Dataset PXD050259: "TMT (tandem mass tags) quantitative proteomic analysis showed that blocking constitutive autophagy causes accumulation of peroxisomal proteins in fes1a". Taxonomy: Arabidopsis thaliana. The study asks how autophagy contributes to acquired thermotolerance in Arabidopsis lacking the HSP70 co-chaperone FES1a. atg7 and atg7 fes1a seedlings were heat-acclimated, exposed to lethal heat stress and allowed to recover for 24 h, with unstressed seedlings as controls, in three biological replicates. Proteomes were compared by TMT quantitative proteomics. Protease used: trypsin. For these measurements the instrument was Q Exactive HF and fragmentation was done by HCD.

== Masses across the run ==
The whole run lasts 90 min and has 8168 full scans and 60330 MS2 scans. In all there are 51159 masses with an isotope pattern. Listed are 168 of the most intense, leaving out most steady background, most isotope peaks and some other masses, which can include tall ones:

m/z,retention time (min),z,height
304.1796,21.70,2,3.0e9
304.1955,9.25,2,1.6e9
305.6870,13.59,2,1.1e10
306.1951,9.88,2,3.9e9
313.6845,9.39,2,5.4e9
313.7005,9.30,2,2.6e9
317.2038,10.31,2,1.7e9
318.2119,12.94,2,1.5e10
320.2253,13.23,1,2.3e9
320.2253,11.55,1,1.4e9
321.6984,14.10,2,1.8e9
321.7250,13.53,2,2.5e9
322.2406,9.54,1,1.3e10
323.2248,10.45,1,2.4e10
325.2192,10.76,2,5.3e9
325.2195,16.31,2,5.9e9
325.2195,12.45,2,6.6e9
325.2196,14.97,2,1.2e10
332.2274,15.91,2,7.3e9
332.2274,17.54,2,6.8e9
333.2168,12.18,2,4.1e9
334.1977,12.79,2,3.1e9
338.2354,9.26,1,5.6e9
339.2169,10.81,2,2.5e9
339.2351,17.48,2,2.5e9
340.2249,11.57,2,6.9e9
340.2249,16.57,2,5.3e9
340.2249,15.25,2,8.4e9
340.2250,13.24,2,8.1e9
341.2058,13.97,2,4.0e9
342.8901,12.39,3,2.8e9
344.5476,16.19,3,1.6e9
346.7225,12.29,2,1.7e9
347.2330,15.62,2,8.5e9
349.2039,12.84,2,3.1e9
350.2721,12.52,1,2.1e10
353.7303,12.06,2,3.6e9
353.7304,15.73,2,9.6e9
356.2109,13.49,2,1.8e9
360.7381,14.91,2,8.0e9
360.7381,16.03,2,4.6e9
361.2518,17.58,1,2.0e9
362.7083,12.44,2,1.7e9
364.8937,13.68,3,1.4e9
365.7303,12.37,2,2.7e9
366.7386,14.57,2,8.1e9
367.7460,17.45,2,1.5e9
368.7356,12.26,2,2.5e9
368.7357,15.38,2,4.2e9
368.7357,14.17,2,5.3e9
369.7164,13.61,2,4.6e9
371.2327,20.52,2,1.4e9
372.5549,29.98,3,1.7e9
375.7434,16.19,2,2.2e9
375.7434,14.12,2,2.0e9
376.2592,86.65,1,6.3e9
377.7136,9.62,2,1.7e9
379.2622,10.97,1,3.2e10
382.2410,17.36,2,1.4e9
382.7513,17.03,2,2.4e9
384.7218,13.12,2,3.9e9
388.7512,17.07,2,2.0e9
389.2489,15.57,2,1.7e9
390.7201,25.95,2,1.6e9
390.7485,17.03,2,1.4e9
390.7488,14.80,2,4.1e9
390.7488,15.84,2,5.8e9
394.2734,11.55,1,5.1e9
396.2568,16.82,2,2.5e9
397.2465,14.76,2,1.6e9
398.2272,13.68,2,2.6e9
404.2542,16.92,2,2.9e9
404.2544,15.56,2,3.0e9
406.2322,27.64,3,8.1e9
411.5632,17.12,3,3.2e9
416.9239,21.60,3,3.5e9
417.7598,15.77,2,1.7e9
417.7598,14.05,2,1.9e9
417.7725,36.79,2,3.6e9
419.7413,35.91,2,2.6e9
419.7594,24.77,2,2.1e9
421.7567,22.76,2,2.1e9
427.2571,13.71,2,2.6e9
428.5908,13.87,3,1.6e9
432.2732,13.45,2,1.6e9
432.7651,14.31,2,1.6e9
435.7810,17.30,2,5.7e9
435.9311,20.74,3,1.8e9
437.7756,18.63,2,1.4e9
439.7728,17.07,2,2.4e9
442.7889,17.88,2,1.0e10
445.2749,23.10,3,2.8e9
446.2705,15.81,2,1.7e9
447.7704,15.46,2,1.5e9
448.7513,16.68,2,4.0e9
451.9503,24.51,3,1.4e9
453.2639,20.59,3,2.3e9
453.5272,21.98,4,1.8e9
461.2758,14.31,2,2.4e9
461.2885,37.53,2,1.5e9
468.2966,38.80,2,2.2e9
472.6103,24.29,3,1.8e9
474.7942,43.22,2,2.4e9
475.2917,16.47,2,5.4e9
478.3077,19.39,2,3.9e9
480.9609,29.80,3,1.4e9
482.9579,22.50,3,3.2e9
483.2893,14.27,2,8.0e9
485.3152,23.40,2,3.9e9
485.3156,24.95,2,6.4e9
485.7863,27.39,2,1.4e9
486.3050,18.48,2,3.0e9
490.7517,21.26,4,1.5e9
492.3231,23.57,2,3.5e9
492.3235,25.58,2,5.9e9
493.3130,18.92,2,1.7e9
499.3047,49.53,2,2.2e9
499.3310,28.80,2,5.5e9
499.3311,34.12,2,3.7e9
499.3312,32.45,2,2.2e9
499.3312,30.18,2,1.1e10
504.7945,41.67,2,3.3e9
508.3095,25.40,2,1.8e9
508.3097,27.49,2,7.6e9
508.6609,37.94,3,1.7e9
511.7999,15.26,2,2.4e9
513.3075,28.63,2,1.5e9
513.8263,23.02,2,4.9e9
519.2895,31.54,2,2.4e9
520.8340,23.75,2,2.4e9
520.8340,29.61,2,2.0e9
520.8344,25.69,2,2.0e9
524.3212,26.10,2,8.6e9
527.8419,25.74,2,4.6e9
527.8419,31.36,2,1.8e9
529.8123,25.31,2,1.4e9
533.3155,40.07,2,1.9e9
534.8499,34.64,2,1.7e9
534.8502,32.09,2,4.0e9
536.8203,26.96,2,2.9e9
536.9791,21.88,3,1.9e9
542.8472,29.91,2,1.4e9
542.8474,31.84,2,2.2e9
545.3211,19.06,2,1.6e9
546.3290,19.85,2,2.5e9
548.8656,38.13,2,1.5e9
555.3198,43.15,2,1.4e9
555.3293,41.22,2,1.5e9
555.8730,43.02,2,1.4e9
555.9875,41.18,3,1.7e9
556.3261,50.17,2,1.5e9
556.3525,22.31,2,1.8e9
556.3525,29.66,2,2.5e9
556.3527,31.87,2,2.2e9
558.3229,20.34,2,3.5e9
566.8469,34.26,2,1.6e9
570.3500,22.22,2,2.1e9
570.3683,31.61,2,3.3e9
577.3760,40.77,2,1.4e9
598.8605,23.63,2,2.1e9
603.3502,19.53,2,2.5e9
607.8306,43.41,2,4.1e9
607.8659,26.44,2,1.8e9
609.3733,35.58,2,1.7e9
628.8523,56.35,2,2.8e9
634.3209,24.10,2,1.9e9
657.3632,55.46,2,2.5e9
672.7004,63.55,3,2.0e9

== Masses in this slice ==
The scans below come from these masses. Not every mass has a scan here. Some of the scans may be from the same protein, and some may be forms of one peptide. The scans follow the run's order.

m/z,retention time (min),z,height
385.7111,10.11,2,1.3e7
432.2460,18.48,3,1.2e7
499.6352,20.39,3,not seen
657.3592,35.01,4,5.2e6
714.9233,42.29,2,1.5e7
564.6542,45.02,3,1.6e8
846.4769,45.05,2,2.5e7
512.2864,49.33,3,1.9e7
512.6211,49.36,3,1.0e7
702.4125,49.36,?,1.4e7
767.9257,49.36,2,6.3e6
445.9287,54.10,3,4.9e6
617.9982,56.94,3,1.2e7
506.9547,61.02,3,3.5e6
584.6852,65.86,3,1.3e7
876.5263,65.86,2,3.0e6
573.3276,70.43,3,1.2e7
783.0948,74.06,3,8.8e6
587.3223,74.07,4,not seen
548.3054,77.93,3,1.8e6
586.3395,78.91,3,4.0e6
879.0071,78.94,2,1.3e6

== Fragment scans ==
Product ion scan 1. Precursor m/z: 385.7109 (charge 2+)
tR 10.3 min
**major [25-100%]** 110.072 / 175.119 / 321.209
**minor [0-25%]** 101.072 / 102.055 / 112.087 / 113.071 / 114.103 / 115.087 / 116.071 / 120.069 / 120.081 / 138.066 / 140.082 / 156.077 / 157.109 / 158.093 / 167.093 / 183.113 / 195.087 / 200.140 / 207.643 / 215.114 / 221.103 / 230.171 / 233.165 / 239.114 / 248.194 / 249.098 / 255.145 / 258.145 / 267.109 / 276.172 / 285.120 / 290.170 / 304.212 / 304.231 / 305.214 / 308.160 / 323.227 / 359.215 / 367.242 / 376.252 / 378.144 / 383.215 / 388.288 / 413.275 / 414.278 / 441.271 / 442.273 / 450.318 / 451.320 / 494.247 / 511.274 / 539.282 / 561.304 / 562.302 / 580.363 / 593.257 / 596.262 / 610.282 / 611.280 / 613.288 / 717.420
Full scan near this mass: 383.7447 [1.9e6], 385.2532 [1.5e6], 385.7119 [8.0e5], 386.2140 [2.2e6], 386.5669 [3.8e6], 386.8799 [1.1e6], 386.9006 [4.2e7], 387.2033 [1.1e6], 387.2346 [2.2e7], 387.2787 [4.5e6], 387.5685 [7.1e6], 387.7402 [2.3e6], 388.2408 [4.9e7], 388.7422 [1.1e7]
Peak identities: nothing assigned
Match: unidentified

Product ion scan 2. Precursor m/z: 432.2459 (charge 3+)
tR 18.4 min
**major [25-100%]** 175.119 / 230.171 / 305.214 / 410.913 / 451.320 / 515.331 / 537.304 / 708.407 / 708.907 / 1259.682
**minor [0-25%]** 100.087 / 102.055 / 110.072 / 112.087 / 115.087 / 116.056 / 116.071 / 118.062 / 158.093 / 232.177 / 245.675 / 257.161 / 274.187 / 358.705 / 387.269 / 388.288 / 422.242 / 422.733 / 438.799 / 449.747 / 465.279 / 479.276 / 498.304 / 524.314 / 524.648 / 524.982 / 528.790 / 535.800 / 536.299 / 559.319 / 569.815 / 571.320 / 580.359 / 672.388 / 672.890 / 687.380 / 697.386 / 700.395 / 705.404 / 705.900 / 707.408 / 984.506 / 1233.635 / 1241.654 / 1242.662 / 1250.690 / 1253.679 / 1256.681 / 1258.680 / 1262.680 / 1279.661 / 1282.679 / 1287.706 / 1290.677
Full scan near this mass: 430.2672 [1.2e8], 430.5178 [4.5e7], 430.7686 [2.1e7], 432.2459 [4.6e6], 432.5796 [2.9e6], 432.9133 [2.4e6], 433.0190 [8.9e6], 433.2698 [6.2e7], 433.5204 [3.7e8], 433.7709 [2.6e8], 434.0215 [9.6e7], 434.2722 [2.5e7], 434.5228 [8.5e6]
Peak identities: y1 +R (175.119); y2 +V (274.187); y3 +L (387.269); y4 +Q (515.331); y6 +GD (687.380); y7²⁺ +R (422.242); y1-NH3 (158.093); y2-NH3 (257.161); y4-NH3 (498.304); a2 (580.359); prec-CH4SO³⁺ (410.913); immonium R-NH3 (112.087); tag ion (305.214)
Match: [TMTpro]-M[Oxidation]RGDQLVR, probability 99%

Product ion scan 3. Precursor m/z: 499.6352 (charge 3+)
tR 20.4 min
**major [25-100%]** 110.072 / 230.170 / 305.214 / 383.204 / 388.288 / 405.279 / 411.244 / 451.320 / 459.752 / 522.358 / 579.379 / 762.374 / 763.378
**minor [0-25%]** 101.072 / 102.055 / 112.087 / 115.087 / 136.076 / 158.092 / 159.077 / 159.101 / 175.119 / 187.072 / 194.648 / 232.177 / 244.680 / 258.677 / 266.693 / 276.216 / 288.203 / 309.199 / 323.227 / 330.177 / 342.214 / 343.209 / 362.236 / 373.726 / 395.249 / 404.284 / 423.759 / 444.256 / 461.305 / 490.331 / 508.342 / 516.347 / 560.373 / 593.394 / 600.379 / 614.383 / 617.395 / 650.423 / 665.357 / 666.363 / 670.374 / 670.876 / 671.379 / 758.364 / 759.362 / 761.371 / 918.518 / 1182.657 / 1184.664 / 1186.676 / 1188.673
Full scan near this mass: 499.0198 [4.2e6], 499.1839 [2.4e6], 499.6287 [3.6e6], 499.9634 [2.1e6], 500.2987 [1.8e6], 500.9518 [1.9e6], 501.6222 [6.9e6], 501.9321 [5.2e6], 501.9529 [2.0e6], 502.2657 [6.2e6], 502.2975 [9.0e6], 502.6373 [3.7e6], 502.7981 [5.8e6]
Peak identities: y1 +K[TMTpro] (451.320); y2 +G (508.342); y3 +A (579.379); b1 +[TMTpro]-V (404.284); b2 +R (560.373); b3 +G (617.395); b4²⁺ +E (373.726); y2-H2O (490.331); y7-H2O²⁺ (459.752); b3-NH3 (600.379); immonium E (102.055); immonium R-NH3 (112.087); tag ion (305.214)
Match: [TMTpro]-VRGEGNAGK[TMTpro] with an M+1 precursor, probability 80%; or [TMTpro]-VRGEGN[Deamidated]AGK[TMTpro], probability 20%
The 1 Da shift has two readings: isotope or deamidation.

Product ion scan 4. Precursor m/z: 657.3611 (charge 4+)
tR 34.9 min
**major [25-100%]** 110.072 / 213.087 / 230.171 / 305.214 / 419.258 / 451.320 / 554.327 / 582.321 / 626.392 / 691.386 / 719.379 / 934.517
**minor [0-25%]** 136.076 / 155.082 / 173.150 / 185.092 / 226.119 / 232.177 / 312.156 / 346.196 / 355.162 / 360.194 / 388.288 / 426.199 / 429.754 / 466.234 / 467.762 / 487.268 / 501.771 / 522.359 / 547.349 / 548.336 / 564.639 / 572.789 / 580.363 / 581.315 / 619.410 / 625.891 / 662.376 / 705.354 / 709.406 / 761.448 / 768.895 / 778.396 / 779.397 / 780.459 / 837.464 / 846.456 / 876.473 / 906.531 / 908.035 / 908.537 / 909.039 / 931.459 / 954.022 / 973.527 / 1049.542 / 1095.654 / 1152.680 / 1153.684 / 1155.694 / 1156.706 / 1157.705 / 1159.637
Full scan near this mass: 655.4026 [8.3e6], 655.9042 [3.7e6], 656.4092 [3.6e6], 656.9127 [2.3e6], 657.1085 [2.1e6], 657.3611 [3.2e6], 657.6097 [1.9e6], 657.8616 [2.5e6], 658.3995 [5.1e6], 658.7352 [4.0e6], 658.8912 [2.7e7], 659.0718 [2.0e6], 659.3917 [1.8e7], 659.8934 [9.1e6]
Peak identities: y1 +K[TMTpro] (451.320); y2 +E (580.363); y3 +E (709.406); y5 +GA (837.464); y6 +P (934.517); y6²⁺ (467.762); y7 +D (1049.542); y12²⁺ (954.022); b1 +[TMTpro]-N (419.258); b2 +Y (582.321); b3 +H (719.379); b3²⁺ (360.194); b5 +PD (931.459); b5²⁺ (466.234); b7²⁺ +VN (572.789); b9²⁺ +K[TMTpro]D (846.456); b9³⁺ (564.639); a2 (554.327); a3 (691.386); internal-PG (155.082); internal-PD-CO (185.092); internal-PD (213.087); internal-PGA (226.119); internal-PDV (312.156); internal-PGAE (355.162); internal-PDVN (426.199); internal-NK[TMTpro] (547.349); internal-K[TMTpro]D (548.336); internal-NK[TMTpro]D (662.376); internal-DVNK[TMTpro] (761.448); internal-PDVNK[TMTpro]D (973.527); immonium H (110.072); immonium Y (136.076); tag ion (305.214)
Match: [TMTpro]-NYHPDVNK[TMTpro]DPGAEEK[TMTpro] with an M+1 precursor, probability 99%

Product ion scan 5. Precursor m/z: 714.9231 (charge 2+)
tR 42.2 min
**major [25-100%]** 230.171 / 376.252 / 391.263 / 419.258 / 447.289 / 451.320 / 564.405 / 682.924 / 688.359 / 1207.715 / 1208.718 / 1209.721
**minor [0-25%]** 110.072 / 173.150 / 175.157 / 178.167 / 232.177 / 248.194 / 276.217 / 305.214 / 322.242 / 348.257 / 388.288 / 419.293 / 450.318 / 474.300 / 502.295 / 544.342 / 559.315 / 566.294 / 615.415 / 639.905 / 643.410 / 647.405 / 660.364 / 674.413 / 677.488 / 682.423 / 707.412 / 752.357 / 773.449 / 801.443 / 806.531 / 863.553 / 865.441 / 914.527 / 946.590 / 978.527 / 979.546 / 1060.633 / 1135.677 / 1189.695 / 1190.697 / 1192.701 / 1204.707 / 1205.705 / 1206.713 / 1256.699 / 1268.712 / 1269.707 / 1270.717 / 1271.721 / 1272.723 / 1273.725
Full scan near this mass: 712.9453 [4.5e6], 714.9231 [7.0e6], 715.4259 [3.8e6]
Peak identities: y1 +K[TMTpro] (451.320); y2 +L (564.405); y3 +I (677.488); y4 +E (806.531); y5 +G (863.553); b1 +[TMTpro]-N (419.258); b2 +M[Oxidation] (566.294); b4 +GE (752.357); b5 +I (865.441); b6 +L (978.527); y6-CH4SO (946.590); b2-CH4SO (502.295); b3-CH4SO (559.315); b4-CH4SO (688.359); b5-CH4SO (801.443); b6-CH4SO (914.527); a1 (391.263); prec-CH4SO²⁺ (682.924); tag ion (305.214)
Match: [TMTpro]-NM[Oxidation]GEILK[TMTpro], probability 99%

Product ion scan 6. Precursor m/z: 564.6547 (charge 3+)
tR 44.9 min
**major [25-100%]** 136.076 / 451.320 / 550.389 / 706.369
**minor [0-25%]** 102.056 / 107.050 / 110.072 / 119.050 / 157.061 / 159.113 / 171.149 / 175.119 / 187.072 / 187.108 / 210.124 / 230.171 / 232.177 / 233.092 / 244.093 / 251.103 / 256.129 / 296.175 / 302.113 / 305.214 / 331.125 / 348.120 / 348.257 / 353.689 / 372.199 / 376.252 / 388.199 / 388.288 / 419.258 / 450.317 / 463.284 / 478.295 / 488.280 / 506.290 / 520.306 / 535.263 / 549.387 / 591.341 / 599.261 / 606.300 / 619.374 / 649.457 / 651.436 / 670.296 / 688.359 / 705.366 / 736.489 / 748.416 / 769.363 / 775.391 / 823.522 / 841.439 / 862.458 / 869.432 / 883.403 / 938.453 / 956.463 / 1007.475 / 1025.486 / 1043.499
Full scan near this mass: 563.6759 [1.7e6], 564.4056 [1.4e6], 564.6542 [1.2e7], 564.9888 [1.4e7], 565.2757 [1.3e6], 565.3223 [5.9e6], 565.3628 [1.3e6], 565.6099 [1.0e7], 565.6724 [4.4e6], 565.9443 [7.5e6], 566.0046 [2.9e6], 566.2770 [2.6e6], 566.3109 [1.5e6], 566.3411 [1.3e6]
Peak identities: y1 +K[TMTpro] (451.320); y2 +V (550.389); y3 +V (649.457); y4 +S (736.489); y5 +S (823.522); b1 +[TMTpro]-A (376.252); b2 +S (463.284); b3 +G (520.306); b4 +A (591.341); b5 +D (706.369); b6 +Y (869.432); b7 +S (956.463); b8 +S (1043.499); b5-H2O (688.359); b7-H2O (938.453); b8-H2O (1025.486); a1 (348.257); a6 (841.439); internal-SV-CO (159.113); internal-AD (187.072); internal-SV (187.108); internal-YS-H2O (233.092); internal-GAD (244.093); internal-YS (251.103); internal-SGAD (331.125); immonium Y (136.076); tag ion (305.214)
Match: [TMTpro]-ASGADYSSVVK[TMTpro], probability 99%
Further peaks fit a co-eluting peptide: [TMTpro]-NSLENYAYNM[Oxidation]R, 3+, precursor 565.61. Ions: y1 (175.119); b2 (506.290); y4 (599.261); b3 (619.374); y5 (670.296); b4 (748.416); b5 (862.458)

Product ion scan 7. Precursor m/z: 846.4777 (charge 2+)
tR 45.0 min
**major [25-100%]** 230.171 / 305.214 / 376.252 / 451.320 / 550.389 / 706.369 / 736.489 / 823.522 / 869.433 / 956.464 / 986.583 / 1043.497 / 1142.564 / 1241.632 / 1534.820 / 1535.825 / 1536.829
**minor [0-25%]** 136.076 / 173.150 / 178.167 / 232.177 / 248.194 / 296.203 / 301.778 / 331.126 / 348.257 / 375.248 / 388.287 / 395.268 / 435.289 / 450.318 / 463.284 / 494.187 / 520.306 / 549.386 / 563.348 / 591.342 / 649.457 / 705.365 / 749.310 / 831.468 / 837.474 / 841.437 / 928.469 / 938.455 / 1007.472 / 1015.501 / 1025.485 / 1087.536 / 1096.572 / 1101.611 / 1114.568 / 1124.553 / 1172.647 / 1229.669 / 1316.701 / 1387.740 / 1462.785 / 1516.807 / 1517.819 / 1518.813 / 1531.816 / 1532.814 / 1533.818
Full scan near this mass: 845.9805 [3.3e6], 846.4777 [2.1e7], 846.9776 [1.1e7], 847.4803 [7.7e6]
Same neutral mass as scan 6, at another charge and at about the same time. Shared peaks include scan 6's b6, b7, b8, y1, y2, y3, y4 and y5.
Peak identities: y1 +K[TMTpro] (451.320); y2 +V (550.389); y3 +V (649.457); y4 +S (736.489); y5 +S (823.522); y6 +Y (986.583); y7 +D (1101.611); y8 +A (1172.647); y9 +G (1229.669); y10 +S (1316.701); b1 +[TMTpro]-A (376.252); b2 +S (463.284); b3 +G (520.306); b4 +A (591.342); b5 +D (706.369); b6 +Y (869.433); b7 +S (956.464); b8 +S (1043.497); b9 +V (1142.564); b10 +V (1241.632); b7-H2O (938.455); b8-H2O (1025.485); b9-H2O (1124.553); a1 (348.257); a2 (435.289); a4 (563.348); a6 (841.437); a7 (928.469); a8 (1015.501); a9 (1114.568); prec-H2O²⁺ (837.474); internal-SGAD (331.126); immonium Y (136.076); tag ion (305.214)
Match: [TMTpro]-ASGADYSSVVK[TMTpro], probability 99%

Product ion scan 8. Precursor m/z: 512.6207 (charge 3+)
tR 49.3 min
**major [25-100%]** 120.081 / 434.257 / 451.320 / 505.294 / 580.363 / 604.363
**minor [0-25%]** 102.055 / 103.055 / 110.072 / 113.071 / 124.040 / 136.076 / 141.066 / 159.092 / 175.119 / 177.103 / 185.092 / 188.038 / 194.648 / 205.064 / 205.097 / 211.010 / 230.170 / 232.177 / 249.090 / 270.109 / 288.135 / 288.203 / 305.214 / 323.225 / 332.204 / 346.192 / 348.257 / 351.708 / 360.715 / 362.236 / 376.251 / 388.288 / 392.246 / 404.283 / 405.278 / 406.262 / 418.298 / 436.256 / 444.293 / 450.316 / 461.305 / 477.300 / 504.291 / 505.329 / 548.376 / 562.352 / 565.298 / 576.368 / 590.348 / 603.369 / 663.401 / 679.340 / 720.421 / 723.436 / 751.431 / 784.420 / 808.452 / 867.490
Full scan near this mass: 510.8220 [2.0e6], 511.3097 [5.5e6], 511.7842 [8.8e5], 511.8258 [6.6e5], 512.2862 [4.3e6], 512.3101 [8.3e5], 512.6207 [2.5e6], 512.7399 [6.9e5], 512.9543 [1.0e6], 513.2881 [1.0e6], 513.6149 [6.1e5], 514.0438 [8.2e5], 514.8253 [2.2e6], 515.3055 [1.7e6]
Peak identities: y1 +K[TMTpro] (451.320); y2 +E (580.363); y4 +GM[Oxidation] (784.420); b1 +[TMTpro]-E (434.257); b2 +A (505.294); b3 +V (604.363); b4 +F (751.431); b5 +G (808.452); y2-H2O (562.352); y3-CH4SO (663.401); y4-CH4SO (720.421); y5-CH4SO (867.490); a1 (406.262); a2 (477.300); a3 (576.368); a4 (723.436); internal-FG-CO (177.103); internal-GM[Oxidation] (205.064); internal-FG (205.097); immonium E (102.055); immonium F (120.081); tag ion (305.214)
Match: [TMTpro]-EAVFGM[Oxidation]EK[TMTpro] with an M+1 precursor, probability 99%

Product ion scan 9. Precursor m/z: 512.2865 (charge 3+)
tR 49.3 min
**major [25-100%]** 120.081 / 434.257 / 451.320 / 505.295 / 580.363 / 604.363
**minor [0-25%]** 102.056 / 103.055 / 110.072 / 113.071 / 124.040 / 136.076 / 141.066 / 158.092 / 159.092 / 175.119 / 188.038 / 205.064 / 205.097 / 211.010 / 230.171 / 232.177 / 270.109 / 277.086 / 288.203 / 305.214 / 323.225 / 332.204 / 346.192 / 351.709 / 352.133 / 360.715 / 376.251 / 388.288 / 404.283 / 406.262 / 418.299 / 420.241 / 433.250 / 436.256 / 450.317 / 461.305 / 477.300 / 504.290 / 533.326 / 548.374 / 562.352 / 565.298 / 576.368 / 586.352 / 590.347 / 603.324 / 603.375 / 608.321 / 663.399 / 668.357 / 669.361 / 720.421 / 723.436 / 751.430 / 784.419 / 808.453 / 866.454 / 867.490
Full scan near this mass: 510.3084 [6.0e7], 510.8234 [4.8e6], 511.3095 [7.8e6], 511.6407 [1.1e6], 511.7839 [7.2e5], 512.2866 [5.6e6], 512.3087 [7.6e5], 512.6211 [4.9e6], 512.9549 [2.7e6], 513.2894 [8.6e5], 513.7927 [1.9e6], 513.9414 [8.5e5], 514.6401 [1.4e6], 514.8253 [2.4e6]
Peak identities: y1 +K[TMTpro] (451.320); y2 +E (580.363); y4 +GM[Oxidation] (784.419); b1 +[TMTpro]-E (434.257); b2 +A (505.295); b3 +V (604.363); b4 +F (751.430); b5 +G (808.453); y2-H2O (562.352); y3-CH4SO (663.399); y4-CH4SO (720.421); y5-CH4SO (867.490); b3-H2O (586.352); a1 (406.262); a2 (477.300); a3 (576.368); a4 (723.436); internal-GM[Oxidation] (205.064); internal-FG (205.097); internal-M[Oxidation]E (277.086); internal-FGM[Oxidation] (352.133); immonium E (102.056); immonium F (120.081); tag ion (305.214)
Match: [TMTpro]-EAVFGM[Oxidation]EK[TMTpro], probability 99%

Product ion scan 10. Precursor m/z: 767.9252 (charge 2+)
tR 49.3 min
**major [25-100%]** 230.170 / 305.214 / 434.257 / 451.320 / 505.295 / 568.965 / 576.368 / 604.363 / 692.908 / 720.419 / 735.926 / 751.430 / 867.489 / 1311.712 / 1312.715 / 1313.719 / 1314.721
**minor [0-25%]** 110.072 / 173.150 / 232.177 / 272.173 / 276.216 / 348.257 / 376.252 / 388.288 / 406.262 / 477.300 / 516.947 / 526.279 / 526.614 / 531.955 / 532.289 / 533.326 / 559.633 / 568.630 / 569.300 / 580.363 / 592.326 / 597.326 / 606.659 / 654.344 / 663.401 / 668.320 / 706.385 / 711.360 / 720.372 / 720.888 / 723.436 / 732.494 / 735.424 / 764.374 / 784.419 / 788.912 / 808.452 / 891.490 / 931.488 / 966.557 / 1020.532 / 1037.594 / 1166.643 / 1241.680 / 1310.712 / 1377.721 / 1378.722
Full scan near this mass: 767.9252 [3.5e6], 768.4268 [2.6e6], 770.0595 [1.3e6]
Same neutral mass as scan 9, in a different charge state and at about the same time. The peaks in common include that scan's b1, b2, b3, b4, b5, y1, y2 and y4.
Peak identities: y1 +K[TMTpro] (451.320); y2 +E (580.363); y4 +GM[Oxidation] (784.419); y5 +F (931.488); b1 +[TMTpro]-E (434.257); b2 +A (505.295); b3 +V (604.363); b4 +F (751.430); b5 +G (808.452); y3-CH4SO (663.401); y4-CH4SO (720.419); y5-CH4SO (867.489); y6-CH4SO (966.557); y7-CH4SO (1037.594); b6-CH4SO (891.490); b7-CH4SO (1020.532); a1 (406.262); a2 (477.300); a3 (576.368); a4 (723.436); prec-CH4SO²⁺ (735.926); tag ion (305.214)
Match: [TMTpro]-EAVFGM[Oxidation]EK[TMTpro], probability 99%

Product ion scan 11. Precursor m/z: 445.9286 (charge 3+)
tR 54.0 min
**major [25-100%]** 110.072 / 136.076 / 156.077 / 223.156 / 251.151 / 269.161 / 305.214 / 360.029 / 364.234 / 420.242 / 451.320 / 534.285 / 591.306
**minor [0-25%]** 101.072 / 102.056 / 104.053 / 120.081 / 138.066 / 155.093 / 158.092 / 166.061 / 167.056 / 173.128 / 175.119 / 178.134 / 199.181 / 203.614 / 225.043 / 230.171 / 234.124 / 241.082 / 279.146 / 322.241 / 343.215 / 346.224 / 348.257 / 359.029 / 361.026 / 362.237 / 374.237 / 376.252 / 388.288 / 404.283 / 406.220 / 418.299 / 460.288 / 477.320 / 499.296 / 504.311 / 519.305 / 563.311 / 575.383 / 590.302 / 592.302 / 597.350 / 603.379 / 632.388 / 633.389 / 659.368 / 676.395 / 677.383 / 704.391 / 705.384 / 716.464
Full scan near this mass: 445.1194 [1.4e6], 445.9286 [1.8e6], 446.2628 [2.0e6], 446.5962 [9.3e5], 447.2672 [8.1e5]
Peak identities: y1 +R (175.119); y5 (704.391); b1 +[TMTpro]-D (420.242); b2 +V (519.305); b3 +L (632.388); y1-NH3 (158.092); immonium E (102.056); immonium M (104.053); tag ion (305.214)
Match: [TMTpro]-DVLMRIER, probability 85%

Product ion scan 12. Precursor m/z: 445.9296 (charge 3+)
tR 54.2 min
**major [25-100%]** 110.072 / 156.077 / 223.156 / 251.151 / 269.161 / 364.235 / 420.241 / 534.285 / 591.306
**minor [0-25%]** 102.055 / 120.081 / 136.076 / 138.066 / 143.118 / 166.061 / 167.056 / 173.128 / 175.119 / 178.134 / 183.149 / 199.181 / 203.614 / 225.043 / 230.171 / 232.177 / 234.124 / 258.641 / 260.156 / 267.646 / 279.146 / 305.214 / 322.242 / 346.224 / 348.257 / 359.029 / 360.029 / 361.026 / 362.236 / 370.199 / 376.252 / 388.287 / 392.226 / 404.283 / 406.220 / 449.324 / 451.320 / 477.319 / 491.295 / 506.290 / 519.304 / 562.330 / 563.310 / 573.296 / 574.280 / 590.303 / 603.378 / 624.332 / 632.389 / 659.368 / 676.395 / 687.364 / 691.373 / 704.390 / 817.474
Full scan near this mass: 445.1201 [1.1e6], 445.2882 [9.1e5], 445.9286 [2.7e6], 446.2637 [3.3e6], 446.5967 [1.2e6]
The same precursor as scan 11 and at about the same time. Shared peaks include that scan's b1, b2, b3, y1 and y5.
Peak identities: y1 +R (175.119); y5 (704.390); y6 +L (817.474); b1 +[TMTpro]-D (420.241); b2 +V (519.304); b3 +L (632.389); y5-NH3 (687.364); immonium E (102.055); tag ion (305.214)
Match: [TMTpro]-DVLMRIER, probability 90%

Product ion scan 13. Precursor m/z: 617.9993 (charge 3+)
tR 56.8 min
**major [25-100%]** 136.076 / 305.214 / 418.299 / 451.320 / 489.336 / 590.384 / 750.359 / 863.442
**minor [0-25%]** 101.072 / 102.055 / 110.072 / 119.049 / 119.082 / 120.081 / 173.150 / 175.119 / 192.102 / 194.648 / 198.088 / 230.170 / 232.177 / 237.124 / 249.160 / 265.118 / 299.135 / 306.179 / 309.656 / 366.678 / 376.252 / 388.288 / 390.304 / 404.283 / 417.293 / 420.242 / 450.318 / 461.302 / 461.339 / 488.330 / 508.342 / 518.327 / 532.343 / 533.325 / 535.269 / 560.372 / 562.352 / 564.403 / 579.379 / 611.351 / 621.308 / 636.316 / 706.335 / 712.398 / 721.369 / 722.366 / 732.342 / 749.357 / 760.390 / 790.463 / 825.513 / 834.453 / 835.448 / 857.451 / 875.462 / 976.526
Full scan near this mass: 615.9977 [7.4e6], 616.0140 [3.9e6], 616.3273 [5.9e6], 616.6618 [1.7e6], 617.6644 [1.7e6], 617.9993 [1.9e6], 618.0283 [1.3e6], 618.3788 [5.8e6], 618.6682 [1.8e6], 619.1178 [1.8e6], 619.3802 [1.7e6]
Peak identities: y1 +K[TMTpro] (451.320); y2 +C[Carbamidomethyl] (611.351); y2²⁺ (306.179); y3 +T (712.398); y4 +Y (875.462); b1 +[TMTpro]-D (420.242); b2 +D (535.269); b3 +T (636.316); b4 +N (750.359); b5 +I (863.442); b6 +L (976.526); y4-H2O (857.451); b4-H2O (732.342); a4 (722.366); a5 (835.448); internal-YT-CO (237.124); internal-YT (265.118); immonium Y (136.076); tag ion (305.214)
Match: [TMTpro]-DDTNILYTC[Carbamidomethyl]K[TMTpro] with an M+1 precursor, probability 99%

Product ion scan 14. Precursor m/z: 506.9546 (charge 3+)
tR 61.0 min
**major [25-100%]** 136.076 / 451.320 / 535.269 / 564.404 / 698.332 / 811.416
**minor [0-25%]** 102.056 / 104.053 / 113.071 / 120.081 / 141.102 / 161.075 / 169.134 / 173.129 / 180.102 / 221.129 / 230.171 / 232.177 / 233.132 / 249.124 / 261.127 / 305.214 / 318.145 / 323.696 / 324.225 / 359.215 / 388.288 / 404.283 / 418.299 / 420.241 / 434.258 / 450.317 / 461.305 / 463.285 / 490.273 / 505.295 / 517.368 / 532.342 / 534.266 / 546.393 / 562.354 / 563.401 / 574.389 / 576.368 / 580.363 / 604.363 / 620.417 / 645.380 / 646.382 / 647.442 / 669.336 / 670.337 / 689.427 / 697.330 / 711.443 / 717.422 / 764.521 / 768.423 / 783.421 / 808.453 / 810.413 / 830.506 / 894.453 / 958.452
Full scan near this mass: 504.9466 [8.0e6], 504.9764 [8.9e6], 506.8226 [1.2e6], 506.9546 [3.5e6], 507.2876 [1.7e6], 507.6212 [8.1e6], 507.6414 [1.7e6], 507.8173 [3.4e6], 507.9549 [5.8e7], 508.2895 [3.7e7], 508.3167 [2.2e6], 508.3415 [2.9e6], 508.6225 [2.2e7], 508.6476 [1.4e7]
Compared with scan 10, this peptide measures about 15.99 Da lighter. The peaks in common include scan 10's b1, b2, b3, b5, y1 and y2. Moved by the same mass: scan 10's y4 to 768.423.
Peak identities: y1 +K[TMTpro] (451.320); y2 +E (580.363); y4 +GM (768.423); b1 +[TMTpro]-E (434.258); b2 +A (505.295); b3 +V (604.363); b5 +FG (808.453); y2-H2O (562.354); a3 (576.368); immonium E (102.056); immonium M (104.053); immonium F (120.081); tag ion (305.214)
Match: [TMTpro]-EAVFGMEK[TMTpro], probability 99%

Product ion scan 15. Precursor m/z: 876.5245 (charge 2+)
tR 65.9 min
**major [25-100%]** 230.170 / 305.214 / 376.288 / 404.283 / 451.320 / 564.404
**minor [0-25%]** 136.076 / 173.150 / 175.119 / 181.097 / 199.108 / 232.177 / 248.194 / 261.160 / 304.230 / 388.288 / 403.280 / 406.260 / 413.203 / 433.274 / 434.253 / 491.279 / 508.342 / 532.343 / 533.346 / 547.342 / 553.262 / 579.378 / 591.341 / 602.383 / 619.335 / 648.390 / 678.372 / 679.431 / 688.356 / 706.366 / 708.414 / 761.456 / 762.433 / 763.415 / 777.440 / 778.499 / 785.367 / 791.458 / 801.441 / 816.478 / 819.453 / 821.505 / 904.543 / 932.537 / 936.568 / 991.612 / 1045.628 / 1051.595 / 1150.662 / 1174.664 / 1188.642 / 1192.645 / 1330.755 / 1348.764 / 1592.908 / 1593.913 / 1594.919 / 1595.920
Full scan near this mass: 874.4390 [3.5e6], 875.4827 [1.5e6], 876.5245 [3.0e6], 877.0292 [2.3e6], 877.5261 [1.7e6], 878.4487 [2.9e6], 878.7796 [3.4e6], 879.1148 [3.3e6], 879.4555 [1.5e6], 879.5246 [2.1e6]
Peak identities: y1 +K[TMTpro] (451.320); y2 +L (564.404); y3 +D (679.431); y4 +V (778.499); y6 +GT (936.568); y7 +D (1051.595); y8 +V (1150.662); y10 +PT (1348.764); b1 +[TMTpro]-V (404.283); b3 +PT (602.383); b5 +VD (816.478); b9 (1188.642); y10-H2O (1330.755); a1 (376.288); internal-PT-H2O (181.097); internal-PT (199.108); internal-PTVD (413.203); tag ion (305.214)
Match: [TMTpro]-VPTVDGTVDLK[TMTpro], probability 99%

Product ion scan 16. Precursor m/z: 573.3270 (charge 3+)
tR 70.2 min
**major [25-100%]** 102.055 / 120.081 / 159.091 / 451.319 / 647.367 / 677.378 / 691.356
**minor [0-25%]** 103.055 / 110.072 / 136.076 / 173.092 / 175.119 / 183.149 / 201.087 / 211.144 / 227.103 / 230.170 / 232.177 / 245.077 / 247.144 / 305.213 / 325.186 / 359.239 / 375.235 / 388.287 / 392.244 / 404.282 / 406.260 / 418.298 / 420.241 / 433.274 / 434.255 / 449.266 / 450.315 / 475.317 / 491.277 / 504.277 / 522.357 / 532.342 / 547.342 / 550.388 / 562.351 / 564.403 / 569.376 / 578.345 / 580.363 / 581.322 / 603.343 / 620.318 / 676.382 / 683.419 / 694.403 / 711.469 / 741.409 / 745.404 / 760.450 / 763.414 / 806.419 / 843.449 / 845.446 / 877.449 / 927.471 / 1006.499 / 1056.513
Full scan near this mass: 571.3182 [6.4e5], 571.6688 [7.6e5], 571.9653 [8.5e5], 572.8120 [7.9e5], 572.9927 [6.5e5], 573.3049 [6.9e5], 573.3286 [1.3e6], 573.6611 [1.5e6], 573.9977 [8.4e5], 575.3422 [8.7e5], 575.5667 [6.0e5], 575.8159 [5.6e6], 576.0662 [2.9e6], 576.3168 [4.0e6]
Peak identities: y1 +R (175.119); y3 +IS (375.235); y4 +E (504.277); y5 +V (603.343); y7 +NQ (845.446); b1 +[TMTpro]-Q (433.274); b2 +V (532.342); b3 +D (647.367); b4 +L (760.450); immonium E (102.055); tag ion (305.213)
Match: [TMTpro]-QVDLLNQVEISR, probability 90%
Further peaks fit a co-eluting peptide: [TMTpro]-SGLDEAEFLK[TMTpro], 3+, precursor 572.99. Ions: b2 (449.266); y1 (451.319); b3 (562.351); y2 (564.403); b4 (677.378); y3 (711.469); b5 (806.419); b7 (1006.499)

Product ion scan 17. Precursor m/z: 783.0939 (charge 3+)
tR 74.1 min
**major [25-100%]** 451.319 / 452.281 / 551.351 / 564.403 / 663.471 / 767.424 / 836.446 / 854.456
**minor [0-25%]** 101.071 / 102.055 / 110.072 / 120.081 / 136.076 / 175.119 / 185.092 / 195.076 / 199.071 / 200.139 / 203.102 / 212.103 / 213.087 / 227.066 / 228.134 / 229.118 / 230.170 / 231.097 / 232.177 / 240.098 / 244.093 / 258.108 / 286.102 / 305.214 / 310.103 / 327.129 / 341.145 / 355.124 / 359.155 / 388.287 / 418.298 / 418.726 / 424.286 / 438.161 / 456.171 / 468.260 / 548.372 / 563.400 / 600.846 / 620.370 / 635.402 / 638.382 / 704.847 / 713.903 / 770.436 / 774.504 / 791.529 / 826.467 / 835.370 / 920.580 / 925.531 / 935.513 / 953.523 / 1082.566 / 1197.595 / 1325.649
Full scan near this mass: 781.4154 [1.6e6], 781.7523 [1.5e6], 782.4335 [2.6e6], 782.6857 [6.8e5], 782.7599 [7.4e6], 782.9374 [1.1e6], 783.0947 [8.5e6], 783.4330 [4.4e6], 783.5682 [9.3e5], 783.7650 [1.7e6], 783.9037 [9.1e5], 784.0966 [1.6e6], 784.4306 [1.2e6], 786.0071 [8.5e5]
Peak identities: y1 +K[TMTpro] (451.319); y2 +L (564.403); y3 +V (663.471); y4 +Q (791.529); y5 +E (920.580); b1 +[TMTpro]-F (452.281); b2 +V (551.351); b3 +S (638.382); b4 +E (767.424); b5 +S (854.456); b6 +V (953.523); b7 +E (1082.566); b8 +D (1197.595); b9 +Q (1325.649); y4-NH3 (774.504); b3-H2O (620.370); b5-H2O (836.446); b6-H2O (935.513); a1 (424.286); a5 (826.467); a6 (925.531); internal-QV-CO (200.139); internal-TE-CO (203.102); internal-TE-H2O (213.087); internal-QV (228.134); internal-VE (229.118); internal-TE (231.097); internal-EQ-H2O (240.098); internal-DQ (244.093); internal-EQ (258.108); internal-QTE-H2O (341.145); internal-QTE (359.155); immonium Q (101.071); immonium E (102.055); immonium F (120.081); tag ion (305.214)
Match: [TMTpro]-FVSESVEDQTEQVLK[TMTpro] with an M+1 precursor, probability 99%

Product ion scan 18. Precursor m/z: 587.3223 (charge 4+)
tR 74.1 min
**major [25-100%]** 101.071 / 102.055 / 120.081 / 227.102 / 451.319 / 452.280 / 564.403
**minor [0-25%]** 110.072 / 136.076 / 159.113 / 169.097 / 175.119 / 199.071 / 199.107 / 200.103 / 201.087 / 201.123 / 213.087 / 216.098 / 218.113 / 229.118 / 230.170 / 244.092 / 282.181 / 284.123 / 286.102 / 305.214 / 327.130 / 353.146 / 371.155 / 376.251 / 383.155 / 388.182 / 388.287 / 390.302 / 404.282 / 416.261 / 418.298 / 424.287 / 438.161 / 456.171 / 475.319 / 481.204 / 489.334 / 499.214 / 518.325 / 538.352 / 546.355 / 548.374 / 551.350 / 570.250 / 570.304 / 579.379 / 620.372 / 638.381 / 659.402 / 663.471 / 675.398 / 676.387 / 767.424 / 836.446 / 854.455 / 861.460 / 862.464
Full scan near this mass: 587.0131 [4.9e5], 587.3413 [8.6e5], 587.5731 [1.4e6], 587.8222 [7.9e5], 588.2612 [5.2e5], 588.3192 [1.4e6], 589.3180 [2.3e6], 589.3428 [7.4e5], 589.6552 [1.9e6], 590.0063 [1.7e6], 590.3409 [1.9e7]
Peak identities: y1 +K[TMTpro] (451.319); y2 +L (564.403); y3 +V (663.471); b1 +[TMTpro]-F (452.280); b2 +V (551.350); b3 +S (638.381); b4 +E (767.424); b5 +S (854.455); b3-H2O (620.372); b5-H2O (836.446); a1 (424.287); immonium Q (101.071); immonium E (102.055); immonium F (120.081); tag ion (305.214)
Match: [TMTpro]-FVSESVEDQTEQVLK[TMTpro], probability 99%

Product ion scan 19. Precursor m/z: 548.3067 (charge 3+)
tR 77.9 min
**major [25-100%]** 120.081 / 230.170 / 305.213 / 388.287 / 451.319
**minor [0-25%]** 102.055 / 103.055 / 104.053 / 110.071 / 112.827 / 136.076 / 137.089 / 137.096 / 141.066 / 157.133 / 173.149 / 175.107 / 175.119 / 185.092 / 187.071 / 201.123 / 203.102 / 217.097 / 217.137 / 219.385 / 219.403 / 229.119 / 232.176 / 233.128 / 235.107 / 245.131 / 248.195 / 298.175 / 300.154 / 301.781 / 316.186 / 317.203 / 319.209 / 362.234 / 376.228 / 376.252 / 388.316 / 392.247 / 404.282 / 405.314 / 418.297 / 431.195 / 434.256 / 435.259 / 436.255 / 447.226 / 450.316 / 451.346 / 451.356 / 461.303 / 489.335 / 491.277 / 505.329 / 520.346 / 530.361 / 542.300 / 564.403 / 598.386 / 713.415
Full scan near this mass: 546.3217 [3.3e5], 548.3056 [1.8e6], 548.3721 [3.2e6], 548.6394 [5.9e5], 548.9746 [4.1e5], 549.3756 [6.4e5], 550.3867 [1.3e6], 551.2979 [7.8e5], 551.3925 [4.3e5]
Peak identities: y1 +K[TMTpro] (451.319); y2 +F (598.386); y3 +D (713.415); y7²⁺ (542.300); b2 +TT (203.102); b3 +I (316.186); b4 +M (447.226); b2-H2O (185.092); b3-H2O (298.175); a2 (175.107); internal-LAD (300.154); internal-MLAD (431.195); immonium M (104.053); immonium F (120.081); tag ion (305.213)
Match: TTIMLADLADFK[TMTpro], probability 99%

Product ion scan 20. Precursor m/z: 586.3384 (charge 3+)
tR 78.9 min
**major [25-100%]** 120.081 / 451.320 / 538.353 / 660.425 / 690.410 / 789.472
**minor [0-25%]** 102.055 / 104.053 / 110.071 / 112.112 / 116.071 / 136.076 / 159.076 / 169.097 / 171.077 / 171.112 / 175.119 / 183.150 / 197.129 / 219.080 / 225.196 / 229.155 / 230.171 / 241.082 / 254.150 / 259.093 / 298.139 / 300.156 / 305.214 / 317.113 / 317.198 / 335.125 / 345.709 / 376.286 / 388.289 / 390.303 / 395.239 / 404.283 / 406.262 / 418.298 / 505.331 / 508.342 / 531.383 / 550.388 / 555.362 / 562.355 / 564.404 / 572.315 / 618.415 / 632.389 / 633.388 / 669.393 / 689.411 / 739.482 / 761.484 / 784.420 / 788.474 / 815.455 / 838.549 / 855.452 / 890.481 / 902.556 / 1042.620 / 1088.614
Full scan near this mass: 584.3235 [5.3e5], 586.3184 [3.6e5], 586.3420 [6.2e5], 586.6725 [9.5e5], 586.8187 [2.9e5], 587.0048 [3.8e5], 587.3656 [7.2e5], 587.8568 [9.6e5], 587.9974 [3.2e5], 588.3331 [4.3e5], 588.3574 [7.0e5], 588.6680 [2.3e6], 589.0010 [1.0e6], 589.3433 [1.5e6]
Peak identities: y1 +K[TMTpro] (451.320); y2 +S (538.353); y3 +M (669.393); y4 +D (784.420); y5 +A (855.452); b1 +[TMTpro]-L (418.298); b2 +I (531.383); b3 +E (660.425); b4 +E (789.472); b5 +L (902.556); b7 +AD (1088.614); a1 (390.303); internal-MS (219.080); internal-EE-H2O (241.082); internal-EE (259.093); internal-LAD (300.156); immonium E (102.055); immonium M (104.053); tag ion (305.214)
Match: [TMTpro]-LIEELADMSK[TMTpro], probability 99%

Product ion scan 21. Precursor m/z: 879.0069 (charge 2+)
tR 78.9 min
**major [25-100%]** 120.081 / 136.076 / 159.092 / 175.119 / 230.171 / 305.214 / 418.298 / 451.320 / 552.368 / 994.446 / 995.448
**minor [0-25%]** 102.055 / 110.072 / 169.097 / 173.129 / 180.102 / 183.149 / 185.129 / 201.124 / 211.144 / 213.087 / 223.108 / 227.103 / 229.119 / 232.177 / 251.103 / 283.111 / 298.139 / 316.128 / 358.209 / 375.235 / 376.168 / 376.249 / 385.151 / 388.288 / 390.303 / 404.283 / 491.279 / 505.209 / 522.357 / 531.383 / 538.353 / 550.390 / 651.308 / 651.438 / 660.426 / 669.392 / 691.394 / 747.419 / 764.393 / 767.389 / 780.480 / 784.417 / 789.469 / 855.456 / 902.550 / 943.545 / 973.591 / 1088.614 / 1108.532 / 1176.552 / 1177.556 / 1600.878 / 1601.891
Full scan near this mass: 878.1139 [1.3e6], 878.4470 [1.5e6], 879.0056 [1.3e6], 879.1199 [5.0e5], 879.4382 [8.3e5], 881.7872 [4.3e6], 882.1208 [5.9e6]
Same neutral mass as scan 20, in a different charge state and at about the same time. Shared peaks include scan 20's b4, b5, b7, y1, y2, y3, y4 and y5.
Peak identities: y1 +K[TMTpro] (451.320); y2 +S (538.353); y3 +M (669.392); y4 +D (784.417); y5 +A (855.456); b1 +[TMTpro]-L (418.298); b2 +I (531.383); b3 +E (660.426); b4 +E (789.469); b5 +L (902.550); b6 +A (973.591); b7 +D (1088.614); y4-NH3 (767.389); a1 (390.303); immonium E (102.055); tag ion (305.214)
Match: [TMTpro]-LIEELADMSK[TMTpro], probability 99%

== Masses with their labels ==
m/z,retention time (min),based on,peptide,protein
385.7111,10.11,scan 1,not assigned,-
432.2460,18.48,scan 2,[TMTpro]-M[Oxidation]RGDQLVR,DJA6
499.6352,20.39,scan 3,[TMTpro]-VRGEGNAGK[TMTpro] with an M+1 precursor (uncertain),DJA6
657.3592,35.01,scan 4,[TMTpro]-NYHPDVNK[TMTpro]DPGAEEK[TMTpro] with an M+1 precursor,DJA6
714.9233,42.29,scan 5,[TMTpro]-NM[Oxidation]GEILK[TMTpro],RIDA
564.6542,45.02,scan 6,[TMTpro]-ASGADYSSVVK[TMTpro],RIDA
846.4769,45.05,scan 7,[TMTpro]-ASGADYSSVVK[TMTpro],RIDA
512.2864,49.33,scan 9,[TMTpro]-EAVFGM[Oxidation]EK[TMTpro],DJA6
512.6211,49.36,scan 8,[TMTpro]-EAVFGM[Oxidation]EK[TMTpro] with an M+1 precursor,DJA6
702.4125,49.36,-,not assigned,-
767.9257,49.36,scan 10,[TMTpro]-EAVFGM[Oxidation]EK[TMTpro],DJA6
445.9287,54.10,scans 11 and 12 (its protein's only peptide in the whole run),[TMTpro]-DVLMRIER,TULP4 (rests on one peptide)
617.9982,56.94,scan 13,[TMTpro]-DDTNILYTC[Carbamidomethyl]K[TMTpro] with an M+1 precursor,DJA6
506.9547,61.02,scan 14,[TMTpro]-EAVFGMEK[TMTpro],DJA6
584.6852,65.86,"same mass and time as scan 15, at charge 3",[TMTpro]-VPTVDGTVDLK[TMTpro],DJA6
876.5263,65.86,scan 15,[TMTpro]-VPTVDGTVDLK[TMTpro],DJA6
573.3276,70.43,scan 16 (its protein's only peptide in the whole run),[TMTpro]-QVDLLNQVEISR,At1g24800 (rests on one peptide)
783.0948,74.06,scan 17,[TMTpro]-FVSESVEDQTEQVLK[TMTpro] with an M+1 precursor,RIDA
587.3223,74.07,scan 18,[TMTpro]-FVSESVEDQTEQVLK[TMTpro],RIDA
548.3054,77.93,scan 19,TTIMLADLADFK[TMTpro],RIDA
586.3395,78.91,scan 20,[TMTpro]-LIEELADMSK[TMTpro],DJA6
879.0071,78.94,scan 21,[TMTpro]-LIEELADMSK[TMTpro],DJA6

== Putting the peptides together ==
- Scans 2, 3, 4, 8, 9, 10, 13, 14, 15, 20 and 21: 7 peptides of Chaperone protein dnaJ A6, chloroplastic (DJA6, Q9SJZ7). These scans cover residues 112-126, 207-214, 311-319, 342-351, 365-375, 401-408 and 424-433 of its 442 residues.
- Scans 5, 6, 7, 17, 18 and 19: 4 peptides of Reactive Intermediate Deaminase A, chloroplastic (RIDA, Q94JQ4). These scans cover residues 104-148 of its 187 residues.